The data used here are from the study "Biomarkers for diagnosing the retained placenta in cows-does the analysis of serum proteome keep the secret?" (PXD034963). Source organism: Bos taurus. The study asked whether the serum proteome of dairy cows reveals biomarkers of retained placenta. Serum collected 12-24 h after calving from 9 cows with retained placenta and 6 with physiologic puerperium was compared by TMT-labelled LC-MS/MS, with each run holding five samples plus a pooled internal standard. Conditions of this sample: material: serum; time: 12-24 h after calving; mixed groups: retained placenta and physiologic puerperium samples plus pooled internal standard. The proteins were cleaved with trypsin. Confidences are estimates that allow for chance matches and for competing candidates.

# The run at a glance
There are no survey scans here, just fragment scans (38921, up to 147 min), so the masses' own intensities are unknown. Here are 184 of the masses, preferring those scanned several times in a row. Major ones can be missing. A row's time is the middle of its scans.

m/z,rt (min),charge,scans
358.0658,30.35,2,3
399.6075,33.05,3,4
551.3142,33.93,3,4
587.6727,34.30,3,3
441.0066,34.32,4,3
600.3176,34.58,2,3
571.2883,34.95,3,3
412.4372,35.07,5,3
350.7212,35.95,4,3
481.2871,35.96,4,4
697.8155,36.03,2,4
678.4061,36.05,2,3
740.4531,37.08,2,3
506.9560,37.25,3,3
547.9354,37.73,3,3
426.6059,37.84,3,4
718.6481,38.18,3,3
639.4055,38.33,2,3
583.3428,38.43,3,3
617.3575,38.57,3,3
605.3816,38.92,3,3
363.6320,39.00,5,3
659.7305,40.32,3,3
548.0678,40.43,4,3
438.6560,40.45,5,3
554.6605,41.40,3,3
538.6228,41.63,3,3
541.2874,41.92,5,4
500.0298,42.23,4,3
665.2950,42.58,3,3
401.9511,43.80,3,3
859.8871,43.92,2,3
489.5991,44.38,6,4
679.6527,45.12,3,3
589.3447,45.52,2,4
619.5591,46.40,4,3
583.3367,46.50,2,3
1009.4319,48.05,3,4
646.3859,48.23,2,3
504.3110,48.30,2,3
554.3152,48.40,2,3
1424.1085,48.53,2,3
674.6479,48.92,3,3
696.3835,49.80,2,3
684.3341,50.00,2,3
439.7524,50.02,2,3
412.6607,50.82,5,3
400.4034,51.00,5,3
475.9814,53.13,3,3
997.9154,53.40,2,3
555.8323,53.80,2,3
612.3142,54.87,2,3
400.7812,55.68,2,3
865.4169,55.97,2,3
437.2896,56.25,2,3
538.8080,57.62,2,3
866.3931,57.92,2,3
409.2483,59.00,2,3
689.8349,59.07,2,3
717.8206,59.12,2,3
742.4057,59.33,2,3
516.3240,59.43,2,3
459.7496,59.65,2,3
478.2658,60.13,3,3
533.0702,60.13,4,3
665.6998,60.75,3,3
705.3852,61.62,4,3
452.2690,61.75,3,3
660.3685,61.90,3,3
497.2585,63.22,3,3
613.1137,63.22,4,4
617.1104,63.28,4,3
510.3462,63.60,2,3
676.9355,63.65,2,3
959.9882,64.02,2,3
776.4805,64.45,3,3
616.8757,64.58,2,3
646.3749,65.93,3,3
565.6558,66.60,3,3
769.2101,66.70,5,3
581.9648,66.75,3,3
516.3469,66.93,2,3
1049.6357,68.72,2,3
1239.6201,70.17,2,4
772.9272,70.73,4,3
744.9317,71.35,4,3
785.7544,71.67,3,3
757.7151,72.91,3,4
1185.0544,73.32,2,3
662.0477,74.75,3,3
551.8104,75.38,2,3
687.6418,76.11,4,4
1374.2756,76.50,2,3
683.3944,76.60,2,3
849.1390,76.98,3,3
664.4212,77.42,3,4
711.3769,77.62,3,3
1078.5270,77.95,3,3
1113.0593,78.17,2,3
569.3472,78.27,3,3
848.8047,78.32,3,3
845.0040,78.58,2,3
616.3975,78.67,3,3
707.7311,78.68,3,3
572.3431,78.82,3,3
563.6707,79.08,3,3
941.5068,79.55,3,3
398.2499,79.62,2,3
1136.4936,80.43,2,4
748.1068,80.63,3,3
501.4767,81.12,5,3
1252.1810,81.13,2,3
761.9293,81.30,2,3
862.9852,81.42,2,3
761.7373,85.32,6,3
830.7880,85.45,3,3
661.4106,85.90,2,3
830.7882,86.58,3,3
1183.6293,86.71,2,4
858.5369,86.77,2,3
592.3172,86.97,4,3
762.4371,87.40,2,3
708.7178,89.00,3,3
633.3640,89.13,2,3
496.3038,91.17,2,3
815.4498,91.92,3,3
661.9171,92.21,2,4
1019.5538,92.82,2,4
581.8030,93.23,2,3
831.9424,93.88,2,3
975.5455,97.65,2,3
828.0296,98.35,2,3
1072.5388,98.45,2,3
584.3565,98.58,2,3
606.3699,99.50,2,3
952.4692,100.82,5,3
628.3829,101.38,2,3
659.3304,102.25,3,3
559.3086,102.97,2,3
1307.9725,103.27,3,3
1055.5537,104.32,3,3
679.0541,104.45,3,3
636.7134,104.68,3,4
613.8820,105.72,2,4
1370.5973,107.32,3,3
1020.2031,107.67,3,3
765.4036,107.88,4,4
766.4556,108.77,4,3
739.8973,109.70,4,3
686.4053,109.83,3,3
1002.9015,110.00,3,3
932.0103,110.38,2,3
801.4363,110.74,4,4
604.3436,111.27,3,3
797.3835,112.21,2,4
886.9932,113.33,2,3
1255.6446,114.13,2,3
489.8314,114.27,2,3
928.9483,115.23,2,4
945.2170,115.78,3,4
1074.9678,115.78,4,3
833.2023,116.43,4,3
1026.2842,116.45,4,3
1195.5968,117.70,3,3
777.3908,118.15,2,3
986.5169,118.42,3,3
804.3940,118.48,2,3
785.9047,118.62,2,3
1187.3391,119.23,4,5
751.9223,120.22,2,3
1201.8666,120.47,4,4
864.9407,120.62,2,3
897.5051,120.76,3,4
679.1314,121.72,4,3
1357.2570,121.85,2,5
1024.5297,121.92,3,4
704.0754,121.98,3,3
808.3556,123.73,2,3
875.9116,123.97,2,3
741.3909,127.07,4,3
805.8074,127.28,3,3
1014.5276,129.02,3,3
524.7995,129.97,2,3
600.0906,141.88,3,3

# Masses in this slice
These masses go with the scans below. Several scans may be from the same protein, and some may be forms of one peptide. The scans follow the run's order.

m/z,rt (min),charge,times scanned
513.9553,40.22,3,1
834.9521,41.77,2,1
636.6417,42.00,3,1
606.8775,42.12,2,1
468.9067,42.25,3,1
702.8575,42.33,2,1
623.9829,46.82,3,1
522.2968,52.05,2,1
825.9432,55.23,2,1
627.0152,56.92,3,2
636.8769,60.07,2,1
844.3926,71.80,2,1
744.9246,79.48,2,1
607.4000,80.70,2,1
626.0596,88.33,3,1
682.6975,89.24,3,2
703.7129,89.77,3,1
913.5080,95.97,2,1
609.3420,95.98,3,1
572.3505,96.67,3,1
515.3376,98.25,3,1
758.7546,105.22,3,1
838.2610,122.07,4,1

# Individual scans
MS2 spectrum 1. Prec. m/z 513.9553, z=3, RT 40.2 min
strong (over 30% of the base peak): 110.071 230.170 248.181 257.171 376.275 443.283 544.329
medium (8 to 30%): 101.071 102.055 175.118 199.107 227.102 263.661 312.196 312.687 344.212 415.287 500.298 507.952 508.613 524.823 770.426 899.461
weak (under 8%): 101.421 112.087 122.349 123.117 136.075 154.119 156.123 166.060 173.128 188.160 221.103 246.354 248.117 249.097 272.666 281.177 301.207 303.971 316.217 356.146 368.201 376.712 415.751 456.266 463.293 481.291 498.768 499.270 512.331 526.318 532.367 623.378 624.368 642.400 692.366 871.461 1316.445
ID: [TMT6plex]-NVTPEEQHK[TMT6plex] - 99%
Identified fragments: Q immonium = 101.071, E immonium = 102.055, H immonium = 110.071, int TP = 199.107, int PE = 227.102, tag ion = 230.170, y2^2 = 257.171, y3-NH3^2 = 312.687, a1 = 316.217, b1 = 344.212, int PEE = 356.146, y1 = 376.275, y4-H2O^2 = 376.712, a2 = 415.287, b2 = 443.283, y6^2 = 498.768, p-H2O^3 = 507.952, b3-H2O = 526.318, b3 = 544.329, b4-H2O = 623.378, b5 = 770.426, b6 = 899.461

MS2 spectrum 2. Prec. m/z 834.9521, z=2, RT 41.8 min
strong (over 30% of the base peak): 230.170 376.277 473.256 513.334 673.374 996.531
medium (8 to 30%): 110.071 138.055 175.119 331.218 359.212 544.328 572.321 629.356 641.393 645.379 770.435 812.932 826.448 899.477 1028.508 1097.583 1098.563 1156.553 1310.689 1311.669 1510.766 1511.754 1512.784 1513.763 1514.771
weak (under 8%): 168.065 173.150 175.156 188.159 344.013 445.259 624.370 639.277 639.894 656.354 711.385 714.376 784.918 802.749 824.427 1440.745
Relative to scan 1, the neutral mass is about 129.05 Da heavier. Shared peaks include scan 1's y1. Shifted by that mass: scan 1's b1 to 473.256 (b2 here), b2 to 572.321 (b3 here), b3 to 673.374 (b4 here), b5 to 899.477 (b6 here), b6 to 1028.508 (b7 here).
ID: [TMT6plex]-ENVTPEEQHK[TMT6plex] - 99%
Identified fragments: H immonium = 110.071, tag ion = 230.170, a1 = 331.218, b1 = 359.212, y1 = 376.277, a2 = 445.259, b2 = 473.256, y2 = 513.334, a3 = 544.328, b3 = 572.321, y3-NH3 = 624.370, y3 = 641.393, a4 = 645.379, b4-NH3 = 656.354, b4 = 673.374, b5 = 770.435, p-NH3^2 = 826.448, b6 = 899.477, y6 = 996.531, b7 = 1028.508, y7 = 1097.583, b8 = 1156.553, y9 = 1310.689

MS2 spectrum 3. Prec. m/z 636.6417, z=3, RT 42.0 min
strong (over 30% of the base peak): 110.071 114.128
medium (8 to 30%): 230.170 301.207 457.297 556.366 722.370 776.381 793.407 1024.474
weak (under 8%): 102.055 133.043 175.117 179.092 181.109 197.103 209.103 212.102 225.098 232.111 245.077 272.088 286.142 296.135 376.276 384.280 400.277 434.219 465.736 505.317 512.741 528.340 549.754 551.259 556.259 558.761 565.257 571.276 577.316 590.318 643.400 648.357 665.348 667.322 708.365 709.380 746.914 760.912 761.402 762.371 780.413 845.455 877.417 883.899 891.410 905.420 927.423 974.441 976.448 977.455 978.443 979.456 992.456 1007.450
ID: [TMT6plex]-TC[Carbamidomethyl]VADDSHAGC[Carbamidomethyl]EK[TMT6plex] - 75%
Identified fragments: E immonium = 102.055, H immonium = 110.071, C(cam) immonium = 133.043, tag ion = 230.170, int VAD = 286.142, int SHA = 296.135, y1 = 376.276, y6^2 = 465.736, y2 = 505.317, b3 = 590.318, y3 = 665.348, y4 = 722.370, b5 = 776.381, y5 = 793.407, b6 = 891.410, b7 = 978.443

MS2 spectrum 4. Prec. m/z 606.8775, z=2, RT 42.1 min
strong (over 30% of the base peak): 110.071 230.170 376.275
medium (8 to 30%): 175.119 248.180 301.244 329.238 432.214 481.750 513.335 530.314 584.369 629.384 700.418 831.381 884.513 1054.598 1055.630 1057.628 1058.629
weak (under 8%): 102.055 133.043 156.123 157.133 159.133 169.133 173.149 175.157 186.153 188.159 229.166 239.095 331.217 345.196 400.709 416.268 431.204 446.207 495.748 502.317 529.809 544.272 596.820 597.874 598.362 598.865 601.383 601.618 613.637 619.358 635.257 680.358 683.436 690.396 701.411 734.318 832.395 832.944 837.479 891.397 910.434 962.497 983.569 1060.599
ID: [TMT6plex]-VSNVAHK[TMT6plex] - 99%
Identified fragments: H immonium = 110.071, tag ion = 230.170, a1 = 301.244, b1 = 329.238, y1 = 376.275, b2 = 416.268, a3 = 502.317, y2 = 513.335, b3 = 530.314, y3 = 584.369, p-H2O^2 = 597.874, p-NH3^2 = 598.362, p-NH3^2 isotope = 598.865, a4 = 601.383, b4 = 629.384, y4 = 683.436, b5 = 700.418, b6 = 837.479, y6 = 884.513

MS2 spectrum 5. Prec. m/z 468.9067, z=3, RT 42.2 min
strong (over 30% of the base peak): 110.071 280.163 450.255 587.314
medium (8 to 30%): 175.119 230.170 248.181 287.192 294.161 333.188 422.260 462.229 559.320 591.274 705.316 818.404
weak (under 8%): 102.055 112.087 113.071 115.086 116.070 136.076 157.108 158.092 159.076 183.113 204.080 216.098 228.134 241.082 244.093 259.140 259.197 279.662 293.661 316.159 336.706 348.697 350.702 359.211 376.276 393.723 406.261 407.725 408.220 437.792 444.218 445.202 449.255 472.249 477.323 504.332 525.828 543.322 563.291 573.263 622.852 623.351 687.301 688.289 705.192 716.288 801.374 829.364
ID: [TMT6plex]-GYHLNEEGTR - 99%
Identified fragments: E immonium = 102.055, H immonium = 110.071, R-NH3 immonium = 112.087, Y immonium = 136.076, y1-H2O = 157.108, y1-NH3 = 158.092, int GT = 159.076, y1 = 175.119, int NE-CO = 216.098, int LN = 228.134, tag ion = 230.170, int NE = 244.093, y2-NH3 = 259.140, a1 = 259.197, b1 = 287.192, b3^2 = 294.161, y3-NH3 = 316.159, y3 = 333.188, b4^2 = 350.702, b5^2 = 407.725, a2 = 422.260, y4-H2O = 444.218, y4-NH3 = 445.202, b2 = 450.255, y4 = 462.229, b6^2 = 472.249, a3 = 559.320, y5-H2O = 573.263, b3 = 587.314, y5 = 591.274, y6-H2O = 687.301, y6-NH3 = 688.289, y6 = 705.316, y7-NH3 = 801.374, y7 = 818.404

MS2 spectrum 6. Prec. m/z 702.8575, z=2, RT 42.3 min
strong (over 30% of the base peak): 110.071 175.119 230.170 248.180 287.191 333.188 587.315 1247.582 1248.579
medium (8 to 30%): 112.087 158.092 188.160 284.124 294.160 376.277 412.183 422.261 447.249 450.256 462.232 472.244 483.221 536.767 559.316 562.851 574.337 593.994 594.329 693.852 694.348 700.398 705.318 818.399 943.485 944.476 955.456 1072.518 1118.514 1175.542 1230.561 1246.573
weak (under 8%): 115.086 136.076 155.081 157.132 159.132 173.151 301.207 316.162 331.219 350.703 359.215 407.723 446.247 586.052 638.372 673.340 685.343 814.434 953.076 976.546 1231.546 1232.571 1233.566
The same neutral mass as scan 5, at another charge and at about the same time. Shared peaks include that scan's b3, b5^2, b6^2, y1, y3, y4, y6 and y7.
ID: [TMT6plex]-GYHLNEEGTR - 99%
Identified fragments: H immonium = 110.071, R-NH3 immonium = 112.087, Y immonium = 136.076, y1-NH3 = 158.092, y1 = 175.119, tag ion = 230.170, b1 = 287.191, y3-NH3 = 316.162, y3 = 333.188, b5^2 = 407.723, a2 = 422.261, b2 = 450.256, y4 = 462.232, b6^2 = 472.244, b7^2 = 536.767, a3 = 559.316, b3 = 587.315, p-H2O^2 = 693.852, p-NH3^2 = 694.348, b4 = 700.398, y6 = 705.318, b5 = 814.434, y7 = 818.399, b6 = 943.485, y8 = 955.456, b7 = 1072.518, y9 = 1118.514

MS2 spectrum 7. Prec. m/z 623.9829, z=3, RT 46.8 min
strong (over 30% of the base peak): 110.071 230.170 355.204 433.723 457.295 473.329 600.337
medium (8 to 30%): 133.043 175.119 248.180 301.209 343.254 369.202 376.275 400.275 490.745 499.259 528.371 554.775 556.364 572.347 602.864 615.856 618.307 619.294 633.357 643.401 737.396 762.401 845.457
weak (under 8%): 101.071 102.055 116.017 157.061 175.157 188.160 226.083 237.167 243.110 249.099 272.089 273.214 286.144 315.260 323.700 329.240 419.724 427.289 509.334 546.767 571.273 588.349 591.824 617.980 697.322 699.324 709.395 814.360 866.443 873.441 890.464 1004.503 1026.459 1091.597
ID: [TMT6plex]-LPC[Carbamidomethyl]HENQEC[Carbamidomethyl]PK[TMT6plex] - 99%
Identified fragments: Q immonium = 101.071, E immonium = 102.055, H immonium = 110.071, C(cam) immonium = 133.043, tag ion = 230.170, y2^2 = 237.167, int NQ = 243.110, a1 = 315.260, b1 = 343.254, b4^2 = 369.202, y1 = 376.275, b5^2 = 433.723, y2 = 473.329, b6^2 = 490.745, b7^2 = 554.775, a3 = 572.347, b3 = 600.337, p-H2O^3 = 617.980, p-NH3^3 = 618.307, b8^2 = 619.294, y3 = 633.357, b4 = 737.396, y4 = 762.401, b5 = 866.443, y5-NH3 = 873.441, y5 = 890.464, y6 = 1004.503

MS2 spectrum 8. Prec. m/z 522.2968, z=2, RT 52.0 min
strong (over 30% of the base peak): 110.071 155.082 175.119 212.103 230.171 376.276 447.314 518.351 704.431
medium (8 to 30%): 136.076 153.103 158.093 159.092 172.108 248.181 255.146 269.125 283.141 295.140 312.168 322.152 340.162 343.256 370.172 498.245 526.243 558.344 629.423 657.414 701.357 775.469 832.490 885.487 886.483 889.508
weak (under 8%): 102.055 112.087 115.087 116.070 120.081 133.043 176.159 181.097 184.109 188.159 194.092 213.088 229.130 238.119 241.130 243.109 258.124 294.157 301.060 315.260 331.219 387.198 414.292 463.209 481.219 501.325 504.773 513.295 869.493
ID: GPGGAWAAK[TMT6plex] - 99%
Identified fragments: b2 = 155.082, W immonium = 159.092, a3 = 184.109, b3-H2O = 194.092, b3 = 212.103, tag ion = 230.171, a4 = 241.130, int AW = 258.124, b4 = 269.125, int PGGA = 283.141, a5 = 312.168, b5-H2O = 322.152, b5 = 340.162, y1 = 376.276, y2 = 447.314, a6 = 498.245, y3-NH3 = 501.325, p-H2O^2 = 513.295, y3 = 518.351, b6 = 526.243, y4 = 704.431, y5 = 775.469, y6 = 832.490, y7 = 889.508

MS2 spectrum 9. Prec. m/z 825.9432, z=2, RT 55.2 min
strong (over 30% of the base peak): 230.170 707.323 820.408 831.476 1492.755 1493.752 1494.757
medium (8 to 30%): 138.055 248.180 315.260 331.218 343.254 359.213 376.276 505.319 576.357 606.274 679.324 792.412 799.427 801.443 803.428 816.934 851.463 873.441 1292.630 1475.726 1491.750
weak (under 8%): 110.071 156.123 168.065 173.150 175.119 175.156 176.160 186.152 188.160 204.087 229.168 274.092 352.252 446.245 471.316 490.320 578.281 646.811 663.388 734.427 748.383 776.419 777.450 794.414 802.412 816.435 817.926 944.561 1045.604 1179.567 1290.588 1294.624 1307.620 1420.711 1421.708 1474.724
ID: [TMT6plex]-ESC[Carbamidomethyl]TLPASAEK[TMT6plex] - 99%
Identified fragments: tag ion = 230.170, a1 = 331.218, b1 = 359.213, y1 = 376.276, b2 = 446.245, y2 = 505.319, y3 = 576.357, a3 = 578.281, b3 = 606.274, y4 = 663.388, a4 = 679.324, b4 = 707.323, y5 = 734.427, a5 = 792.412, p-H2O^2 = 816.934, b5 = 820.408, y6 = 831.476, y7 = 944.561, y8 = 1045.604

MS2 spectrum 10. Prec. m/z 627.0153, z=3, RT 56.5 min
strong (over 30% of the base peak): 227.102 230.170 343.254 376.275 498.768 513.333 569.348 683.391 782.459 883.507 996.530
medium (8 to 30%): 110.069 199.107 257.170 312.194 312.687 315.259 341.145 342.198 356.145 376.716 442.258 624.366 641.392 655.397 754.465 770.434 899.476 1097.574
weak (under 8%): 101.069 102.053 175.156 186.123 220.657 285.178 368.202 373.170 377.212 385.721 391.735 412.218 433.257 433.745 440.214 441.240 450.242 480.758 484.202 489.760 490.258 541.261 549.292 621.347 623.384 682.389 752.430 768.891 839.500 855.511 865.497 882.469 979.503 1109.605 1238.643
Against scan 2, the neutral mass is about 210.13 Da heavier. Recurring here: that scan's y1, y2, y3, y6 and y7. Shifted by that mass: that scan's b1 to 569.348 (b3 here), b2 to 683.391 (b4 here), b3 to 782.459 (b5 here), b4 to 883.507 (b6 here), b6 to 1109.605 (b8 here).
ID: [TMT6plex]-LPENVTPEEQHK[TMT6plex] - 99%
Identified fragments: Q immonium = 101.069, H immonium = 110.069, int TP = 199.107, int PE = 227.102, tag ion = 230.170, y2^2 = 257.170, y3-NH3^2 = 312.687, a1 = 315.259, int PEN = 341.145, b1 = 343.254, int PEE = 356.145, y1 = 376.275, y4-H2O^2 = 376.716, y4^2 = 385.721, int NVTP = 412.218, int PENV = 440.214, y5-H2O^2 = 441.240, y5^2 = 450.242, int PEEQ = 484.202, y6-H2O^2 = 489.760, y6-NH3^2 = 490.258, y6^2 = 498.768, y2 = 513.333, int PENVT = 541.261, y7^2 = 549.292, b3 = 569.348, y3-H2O = 623.384, y3-NH3 = 624.366, y3 = 641.392, a4 = 655.397, b4 = 683.391, y4-H2O = 752.430, a5 = 754.465, y11^2 = 768.891, y4 = 770.434, b5 = 782.459, a6 = 855.511, b6-H2O = 865.497, b6 = 883.507, y5 = 899.476, y6-NH3 = 979.503, y6 = 996.530, y7 = 1097.574, b8 = 1109.605, b9 = 1238.643

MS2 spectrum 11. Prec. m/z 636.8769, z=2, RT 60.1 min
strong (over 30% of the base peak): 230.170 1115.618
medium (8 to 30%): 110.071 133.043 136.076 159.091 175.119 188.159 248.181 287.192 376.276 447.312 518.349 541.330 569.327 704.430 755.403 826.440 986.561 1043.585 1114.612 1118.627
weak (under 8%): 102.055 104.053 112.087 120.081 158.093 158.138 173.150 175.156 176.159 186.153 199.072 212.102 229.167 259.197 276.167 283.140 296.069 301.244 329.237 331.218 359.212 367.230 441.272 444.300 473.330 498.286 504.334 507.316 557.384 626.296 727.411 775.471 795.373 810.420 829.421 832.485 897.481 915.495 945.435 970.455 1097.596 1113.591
Compared with scan 8, this peptide measures about 229.16 Da heavier. Shared peaks include that scan's y1, y2, y3, y4, y5 and y6. Moved by the same mass: that scan's b4 to 498.286, b5 to 569.327, b6 to 755.403.
ID: [TMT6plex]-GPGGAWAAK[TMT6plex] - 99%
Identified fragments: W immonium = 159.091, int PGG = 212.102, tag ion = 230.170, a1 = 259.197, int PGGA = 283.140, b1 = 287.192, y1 = 376.276, y2 = 447.312, b4 = 498.286, y3 = 518.349, a5 = 541.330, b5 = 569.327, y4 = 704.430, a6 = 727.411, b6 = 755.403, y5 = 775.471, b7 = 826.440, y6 = 832.485, b8 = 897.481, y8 = 986.561

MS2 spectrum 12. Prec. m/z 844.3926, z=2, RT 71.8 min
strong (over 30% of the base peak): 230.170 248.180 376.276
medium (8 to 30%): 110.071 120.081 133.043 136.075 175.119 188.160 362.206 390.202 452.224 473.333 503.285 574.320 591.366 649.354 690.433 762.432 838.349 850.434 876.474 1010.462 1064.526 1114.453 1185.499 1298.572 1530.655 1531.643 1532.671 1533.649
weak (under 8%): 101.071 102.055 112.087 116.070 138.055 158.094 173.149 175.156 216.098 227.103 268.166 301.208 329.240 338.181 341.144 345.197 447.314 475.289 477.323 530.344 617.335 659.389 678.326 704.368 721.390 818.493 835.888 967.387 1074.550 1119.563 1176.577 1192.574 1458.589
ID: [TMT6plex]-C[Carbamidomethyl]LAFEC[Carbamidomethyl]PENYR - 99%
Identified fragments: E immonium = 102.055, R-NH3 immonium = 112.087, F immonium = 120.081, C(cam) immonium = 133.043, Y immonium = 136.075, y1-NH3 = 158.094, y1 = 175.119, tag ion = 230.170, y2 = 338.181, int PEN = 341.144, a1 = 362.206, b1 = 390.202, y3 = 452.224, a2 = 475.289, b2 = 503.285, b3 = 574.320, y5 = 678.326, b4 = 721.390, y6 = 838.349, b5 = 850.434, y7 = 967.387, b6 = 1010.462, y8 = 1114.453, y9 = 1185.499, y10 = 1298.572

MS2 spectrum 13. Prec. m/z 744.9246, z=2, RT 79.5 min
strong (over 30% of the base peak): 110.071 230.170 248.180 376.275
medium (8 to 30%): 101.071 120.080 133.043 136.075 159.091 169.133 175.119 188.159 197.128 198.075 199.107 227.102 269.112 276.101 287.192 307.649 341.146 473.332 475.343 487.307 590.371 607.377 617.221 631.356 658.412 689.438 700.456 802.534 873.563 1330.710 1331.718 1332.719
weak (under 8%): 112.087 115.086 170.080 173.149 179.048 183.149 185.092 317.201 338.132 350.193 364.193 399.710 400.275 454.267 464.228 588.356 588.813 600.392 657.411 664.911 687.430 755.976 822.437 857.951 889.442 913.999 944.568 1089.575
ID: [TMT6plex]-GLSISVTGIRPC[Carbamidomethyl] - 90%
Identified fragments: R-NH3 immonium = 112.087, C(cam) immonium = 133.043, y1 = 179.048, tag ion = 230.170, y2 = 276.101, b1 = 287.192, b2 = 400.275, b3 = 487.307, b4 = 600.392, b10^2 = 607.377, b5 = 687.430, b8 = 944.568, y10 = 1089.575

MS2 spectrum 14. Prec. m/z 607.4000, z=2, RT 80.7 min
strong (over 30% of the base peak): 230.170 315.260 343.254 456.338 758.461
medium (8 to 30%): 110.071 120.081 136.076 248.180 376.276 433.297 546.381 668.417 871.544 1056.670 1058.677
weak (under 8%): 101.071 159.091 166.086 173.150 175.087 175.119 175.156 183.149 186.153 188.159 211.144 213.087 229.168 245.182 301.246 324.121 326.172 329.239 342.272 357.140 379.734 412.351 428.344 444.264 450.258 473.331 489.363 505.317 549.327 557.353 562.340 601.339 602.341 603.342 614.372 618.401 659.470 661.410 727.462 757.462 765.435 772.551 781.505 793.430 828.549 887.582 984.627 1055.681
ID: [TMT6plex]-LIPDAVK[TMT6plex] - 95%
Identified fragments: int IP-CO = 183.149, int IP = 211.144, int PD = 213.087, tag ion = 230.170, a1 = 315.260, int IPD = 326.172, b1 = 343.254, y1 = 376.276, y5^2 = 379.734, a2 = 428.344, b2 = 456.338, y3 = 546.381, y4 = 661.410, b4 = 668.417, y5 = 758.461, y6 = 871.544

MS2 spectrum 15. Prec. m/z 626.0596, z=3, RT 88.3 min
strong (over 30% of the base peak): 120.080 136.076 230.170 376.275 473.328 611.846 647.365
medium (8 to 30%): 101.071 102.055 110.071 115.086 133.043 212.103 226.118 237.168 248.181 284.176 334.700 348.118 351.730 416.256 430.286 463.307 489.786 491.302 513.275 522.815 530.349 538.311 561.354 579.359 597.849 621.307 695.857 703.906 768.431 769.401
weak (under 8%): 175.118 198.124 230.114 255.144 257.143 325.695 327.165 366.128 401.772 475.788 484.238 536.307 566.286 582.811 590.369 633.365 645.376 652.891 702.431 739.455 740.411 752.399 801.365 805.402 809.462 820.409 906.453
ID: [TMT6plex]-K[TMT6plex]GWVDLFVPK[TMT6plex] - 98%
Identified fragments: F immonium = 120.080, tag ion = 230.170, y2^2 = 237.168, y1 = 376.275, y2 = 473.328, b5^2 = 522.815, b6^2 = 579.359, y9^2 = 645.376, b7^2 = 652.891, b8^2 = 702.431

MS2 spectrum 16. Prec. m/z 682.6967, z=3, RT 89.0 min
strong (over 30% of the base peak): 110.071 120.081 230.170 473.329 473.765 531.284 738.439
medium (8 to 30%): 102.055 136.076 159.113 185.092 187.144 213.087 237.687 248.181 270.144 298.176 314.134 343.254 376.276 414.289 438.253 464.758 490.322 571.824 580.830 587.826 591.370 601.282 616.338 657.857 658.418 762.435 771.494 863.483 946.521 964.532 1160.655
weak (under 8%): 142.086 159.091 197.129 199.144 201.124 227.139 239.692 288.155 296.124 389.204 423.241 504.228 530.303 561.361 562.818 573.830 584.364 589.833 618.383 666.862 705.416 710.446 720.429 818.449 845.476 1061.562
ID: none found

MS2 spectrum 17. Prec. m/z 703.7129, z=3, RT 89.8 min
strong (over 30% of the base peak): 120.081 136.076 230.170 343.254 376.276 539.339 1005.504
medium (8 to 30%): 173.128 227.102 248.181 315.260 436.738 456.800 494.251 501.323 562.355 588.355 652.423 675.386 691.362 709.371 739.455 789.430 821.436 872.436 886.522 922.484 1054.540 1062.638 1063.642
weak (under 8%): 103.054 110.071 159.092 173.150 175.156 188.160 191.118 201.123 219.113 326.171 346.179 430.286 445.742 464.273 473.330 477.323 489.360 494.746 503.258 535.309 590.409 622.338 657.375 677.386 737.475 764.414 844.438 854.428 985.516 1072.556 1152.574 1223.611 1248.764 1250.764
ID: [TMT6plex]-SLASSNTDFAFSLYK[TMT6plex] - 98%
Identified fragments: F immonium = 120.081, Y immonium = 136.076, int SL-CO = 173.128, int FA-CO = 191.118, int SL = 201.123, int FA = 219.113, tag ion = 230.170, y1 = 376.276, b2 = 430.286, a3 = 473.330, b3 = 501.323, y2 = 539.339, b4 = 588.355, y3 = 652.423, b5-H2O = 657.375, b5 = 675.386, y4 = 739.455, b6 = 789.430, y5 = 886.522, b8 = 1005.504, b9 = 1152.574, b10 = 1223.611

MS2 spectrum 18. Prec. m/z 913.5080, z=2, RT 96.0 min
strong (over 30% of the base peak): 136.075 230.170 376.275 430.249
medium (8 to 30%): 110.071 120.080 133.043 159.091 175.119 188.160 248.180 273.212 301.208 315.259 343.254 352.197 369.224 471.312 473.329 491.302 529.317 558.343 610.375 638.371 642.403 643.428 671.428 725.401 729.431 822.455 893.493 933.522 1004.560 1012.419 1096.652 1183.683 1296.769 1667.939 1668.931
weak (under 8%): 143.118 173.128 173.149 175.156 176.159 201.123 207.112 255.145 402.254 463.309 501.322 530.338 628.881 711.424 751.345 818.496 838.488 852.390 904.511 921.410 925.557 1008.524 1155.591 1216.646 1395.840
ID: [TMT6plex]-LQSLFDAPDFSK[TMT6plex] - 99%
Identified fragments: F immonium = 120.080, tag ion = 230.170, a1 = 315.259, b1 = 343.254, y1 = 376.275, y2 = 463.309, b2 = 471.312, b3 = 558.343, y3 = 610.375, b4 = 671.428, y4 = 725.401, b5 = 818.496, y5 = 822.455, y6 = 893.493, b6 = 933.522, b7 = 1004.560, y7 = 1008.524, y8 = 1155.591, b9 = 1216.646
Likely interfering peptide: [TMT6plex]-AEVLSPVVSVFVPPR, charge 2, m/z 913.04; its peaks: y1 = 175.119, y3 = 369.224, b2 = 430.249, b3 = 529.317, b4 = 642.403, b5 = 729.431, b7 = 925.557, y10 = 1096.652, y11 = 1183.683, y12 = 1296.769, y13 = 1395.840

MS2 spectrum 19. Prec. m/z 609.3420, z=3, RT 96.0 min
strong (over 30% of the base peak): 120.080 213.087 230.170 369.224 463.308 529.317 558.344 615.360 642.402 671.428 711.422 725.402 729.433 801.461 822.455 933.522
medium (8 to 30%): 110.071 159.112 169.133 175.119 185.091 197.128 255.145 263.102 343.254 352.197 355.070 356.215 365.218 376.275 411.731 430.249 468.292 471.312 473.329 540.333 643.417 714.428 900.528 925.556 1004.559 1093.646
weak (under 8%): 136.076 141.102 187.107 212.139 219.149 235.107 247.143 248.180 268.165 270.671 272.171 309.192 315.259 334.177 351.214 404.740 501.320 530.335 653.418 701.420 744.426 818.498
The same neutral mass as scan 18, at another charge and at about the same time. Shared peaks include scan 18's b4, b5, b6, b7, y1, y2, y4 and y5.
ID: [TMT6plex]-LQSLFDAPDFSK[TMT6plex] - 99%
Identified fragments: F immonium = 120.080, tag ion = 230.170, a1 = 315.259, b1 = 343.254, y1 = 376.275, y5^2 = 411.731, y2 = 463.308, b2 = 471.312, b3-H2O = 540.333, b3 = 558.344, b4-H2O = 653.418, b4 = 671.428, y4 = 725.402, b5 = 818.498, y5 = 822.455, b6 = 933.522, b7 = 1004.559
Likely interfering peptide: [TMT6plex]-AEVLSPVVSVFVPPR, charge 3, m/z 609.03; its peaks: y1 = 175.119, y2 = 272.171, y3 = 369.224, b2 = 430.249, y4 = 468.292, b3 = 529.317, y5 = 615.360, b4 = 642.402, y6 = 714.428, b5 = 729.433, y7 = 801.461, y8 = 900.528, b7 = 925.556

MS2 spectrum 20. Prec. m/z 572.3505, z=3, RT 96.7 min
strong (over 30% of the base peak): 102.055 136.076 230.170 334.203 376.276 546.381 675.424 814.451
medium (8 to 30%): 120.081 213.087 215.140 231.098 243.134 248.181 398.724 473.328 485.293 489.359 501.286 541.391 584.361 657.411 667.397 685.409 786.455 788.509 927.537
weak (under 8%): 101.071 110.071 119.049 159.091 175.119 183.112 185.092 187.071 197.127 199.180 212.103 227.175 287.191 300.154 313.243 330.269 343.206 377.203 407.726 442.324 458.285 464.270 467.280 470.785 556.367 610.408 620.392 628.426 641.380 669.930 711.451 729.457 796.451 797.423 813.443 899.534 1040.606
ID: [TMT6plex]-GPTVTEILEGLK[TMT6plex] - 99%
Identified fragments: E immonium = 102.055, int EG = 187.071, int IL-CO = 199.180, int TE-H2O = 213.087, int EI-CO = 215.140, int IL = 227.175, tag ion = 230.170, int TE = 231.098, int EI = 243.134, b1 = 287.191, int LEG = 300.154, y1 = 376.276, b3-H2O = 467.280, b3 = 485.293, y2 = 489.359, y3 = 546.381, a4 = 556.367, b4 = 584.361, y4-H2O = 657.411, b5-H2O = 667.397, y4 = 675.424, b5 = 685.409, a6 = 786.455, y5 = 788.509, b6 = 814.451, b7 = 927.537

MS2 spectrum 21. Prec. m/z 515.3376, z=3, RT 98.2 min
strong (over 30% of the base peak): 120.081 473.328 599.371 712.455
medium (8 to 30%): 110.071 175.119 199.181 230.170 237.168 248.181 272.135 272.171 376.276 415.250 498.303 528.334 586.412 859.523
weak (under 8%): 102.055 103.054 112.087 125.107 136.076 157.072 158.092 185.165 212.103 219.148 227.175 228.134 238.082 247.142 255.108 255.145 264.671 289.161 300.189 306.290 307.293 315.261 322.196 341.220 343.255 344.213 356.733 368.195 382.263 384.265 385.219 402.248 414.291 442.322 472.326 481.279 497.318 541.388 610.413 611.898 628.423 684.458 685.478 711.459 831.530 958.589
ID: [TMT6plex]-NALALFVLPK[TMT6plex] - 99%
Identified fragments: F immonium = 120.081, int FV-CO = 219.148, tag ion = 230.170, y2^2 = 237.168, int FV = 247.142, b1 = 344.213, y1 = 376.276, b2 = 415.250, y2 = 473.328, b3 = 528.334, y3 = 586.412, b4 = 599.371, a5 = 684.458, y4 = 685.478, b5 = 712.455, a6 = 831.530, b6 = 859.523, b7 = 958.589

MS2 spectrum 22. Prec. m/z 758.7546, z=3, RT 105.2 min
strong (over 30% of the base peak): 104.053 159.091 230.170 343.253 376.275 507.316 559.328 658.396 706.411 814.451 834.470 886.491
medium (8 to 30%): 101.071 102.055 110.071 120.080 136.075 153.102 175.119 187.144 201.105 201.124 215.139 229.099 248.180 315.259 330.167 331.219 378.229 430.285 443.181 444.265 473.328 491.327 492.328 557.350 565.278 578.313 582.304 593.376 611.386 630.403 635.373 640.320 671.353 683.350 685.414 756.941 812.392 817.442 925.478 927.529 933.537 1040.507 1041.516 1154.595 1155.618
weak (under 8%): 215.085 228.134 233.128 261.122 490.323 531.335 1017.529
ID: [TMT6plex]-VDLQEINNWVQAQMK[TMT6plex] - 90%
Identified fragments: Q immonium = 101.071, E immonium = 102.055, M immonium = 104.053, W immonium = 159.091, tag ion = 230.170, y1 = 376.275, b2 = 444.265, y2 = 507.316, b3 = 557.350, y3 = 635.373, b4 = 685.414, y4 = 706.411, b5 = 814.451, y5-NH3 = 817.442, y5 = 834.470, b6 = 927.529, y6 = 933.537, b8 = 1155.618
Likely interfering peptide: [TMT6plex]-TVEVPMMTLDLETPYFR, charge 3, m/z 757.73; its peaks: y1 = 175.119, b2 = 430.285, b3 = 559.328, y4 = 582.304, b4 = 658.396, y5 = 683.350, y6 = 812.392, b6 = 886.491, y7 = 925.478, b7 = 1017.529, y8 = 1040.507

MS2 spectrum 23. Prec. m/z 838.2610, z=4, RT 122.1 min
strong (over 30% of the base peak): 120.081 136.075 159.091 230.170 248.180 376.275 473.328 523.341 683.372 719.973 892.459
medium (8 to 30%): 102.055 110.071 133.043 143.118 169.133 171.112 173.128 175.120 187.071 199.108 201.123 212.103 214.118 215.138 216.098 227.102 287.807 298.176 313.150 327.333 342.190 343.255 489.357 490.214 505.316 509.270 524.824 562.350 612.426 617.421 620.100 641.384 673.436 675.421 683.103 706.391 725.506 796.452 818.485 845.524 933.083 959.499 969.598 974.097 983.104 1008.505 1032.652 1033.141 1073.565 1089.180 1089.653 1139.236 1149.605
ID: [TMT6plex]-IVGLIQDLK[TMT6plex]PNTITVLVNYLC[Carbamidomethyl]FK[TMT6plex] via the M+1 peak - 90%
Identified fragments: F immonium = 120.081, C(cam) immonium = 133.043, Y immonium = 136.075, int GL-CO = 143.118, int GL = 171.112, int TV-CO = 173.128, int TV = 201.123, int PN = 212.103, int VN = 214.118, int TI = 215.138, int NT = 216.098, tag ion = 230.170, int PNT = 313.150, y3^2 = 342.190, b1 = 343.255, y1 = 376.275, y2 = 523.341, b4 = 612.426, y3 = 683.372, b9^2 = 719.973, b5 = 725.506, y4 = 796.452, b14-H2O^2 = 974.097, b14^2 = 983.104, b15^2 = 1032.652, y6 = 1073.565, b16^2 = 1089.180

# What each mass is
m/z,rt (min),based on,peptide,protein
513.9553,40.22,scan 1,[TMT6plex]-NVTPEEQHK[TMT6plex],SERPINA3-6 (or a close relative)
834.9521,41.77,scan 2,[TMT6plex]-ENVTPEEQHK[TMT6plex],SERPINA3-6 (or a close relative)
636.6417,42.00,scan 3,[TMT6plex]-TC[Carbamidomethyl]VADDSHAGC[Carbamidomethyl]EK[TMT6plex] (uncertain),-
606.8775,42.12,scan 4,[TMT6plex]-VSNVAHK[TMT6plex],SERPINA7
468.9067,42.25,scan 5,[TMT6plex]-GYHLNEEGTR,FBLN1
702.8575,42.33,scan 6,[TMT6plex]-GYHLNEEGTR,FBLN1
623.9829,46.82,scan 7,[TMT6plex]-LPC[Carbamidomethyl]HENQEC[Carbamidomethyl]PK[TMT6plex],FBLN1
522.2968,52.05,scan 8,GPGGAWAAK[TMT6plex],SAA1 (or a close relative)
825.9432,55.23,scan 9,[TMT6plex]-ESC[Carbamidomethyl]TLPASAEK[TMT6plex],C7
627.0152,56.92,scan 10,[TMT6plex]-LPENVTPEEQHK[TMT6plex],SERPINA3-6 (or a close relative)
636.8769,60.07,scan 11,[TMT6plex]-GPGGAWAAK[TMT6plex],SAA1 (or a close relative)
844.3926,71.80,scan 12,[TMT6plex]-C[Carbamidomethyl]LAFEC[Carbamidomethyl]PENYR,FBLN1
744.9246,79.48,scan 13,[TMT6plex]-GLSISVTGIRPC[Carbamidomethyl],C7
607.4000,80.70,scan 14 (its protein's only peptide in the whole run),[TMT6plex]-LIPDAVK[TMT6plex],ARRB1 (rests on one peptide)
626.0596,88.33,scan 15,[TMT6plex]-K[TMT6plex]GWVDLFVPK[TMT6plex],SERPINA7
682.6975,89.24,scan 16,unlabelled,-
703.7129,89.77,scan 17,[TMT6plex]-SLASSNTDFAFSLYK[TMT6plex],SERPINA3-6 (or a close relative)
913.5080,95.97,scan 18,[TMT6plex]-LQSLFDAPDFSK[TMT6plex],SERPINF1
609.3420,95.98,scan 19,[TMT6plex]-LQSLFDAPDFSK[TMT6plex],SERPINF1
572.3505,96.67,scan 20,[TMT6plex]-GPTVTEILEGLK[TMT6plex],SERPINA3-6 (or a close relative)
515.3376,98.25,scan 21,[TMT6plex]-NALALFVLPK[TMT6plex],SERPINA7
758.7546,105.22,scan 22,[TMT6plex]-VDLQEINNWVQAQMK[TMT6plex],SERPINF1
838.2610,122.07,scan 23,[TMT6plex]-IVGLIQDLK[TMT6plex]PNTITVLVNYLC[Carbamidomethyl]FK[TMT6plex] via the M+1 peak,SERPINA7

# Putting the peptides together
- Scans 1, 2, 10, 17 and 20: 5 peptides of Serpin A3-6 (SERPINA3-6, A2I7N2). These scans cover residues 26-37, 45-59 and 90-101 of its 414 residues. Each could also come from a close relative.
- Scans 4, 15, 21 and 23: 4 peptides of Thyroxine-binding globulin (SERPINA7, Q9TT36). These scans cover residues 183-205, 262-271, 296-305 and 344-350 of its 411 residues.
- Scans 5, 6, 7 and 12: 3 peptides of Fibulin-1 (FBLN1, A0AAA9TLZ1). These scans cover residues 347-356, 554-564 and 574-584 of its 686 residues.
- Scans 9 and 13: 2 peptides of Complement component C7 (C7, Q29RQ1). These scans cover residues 761-771 and 827-838 of its 843 residues.
- Scans 18, 19 and 22: 2 peptides of Pigment epithelium-derived factor (SERPINF1, Q95121). These scans cover residues 173-187 and 332-343 of its 416 residues.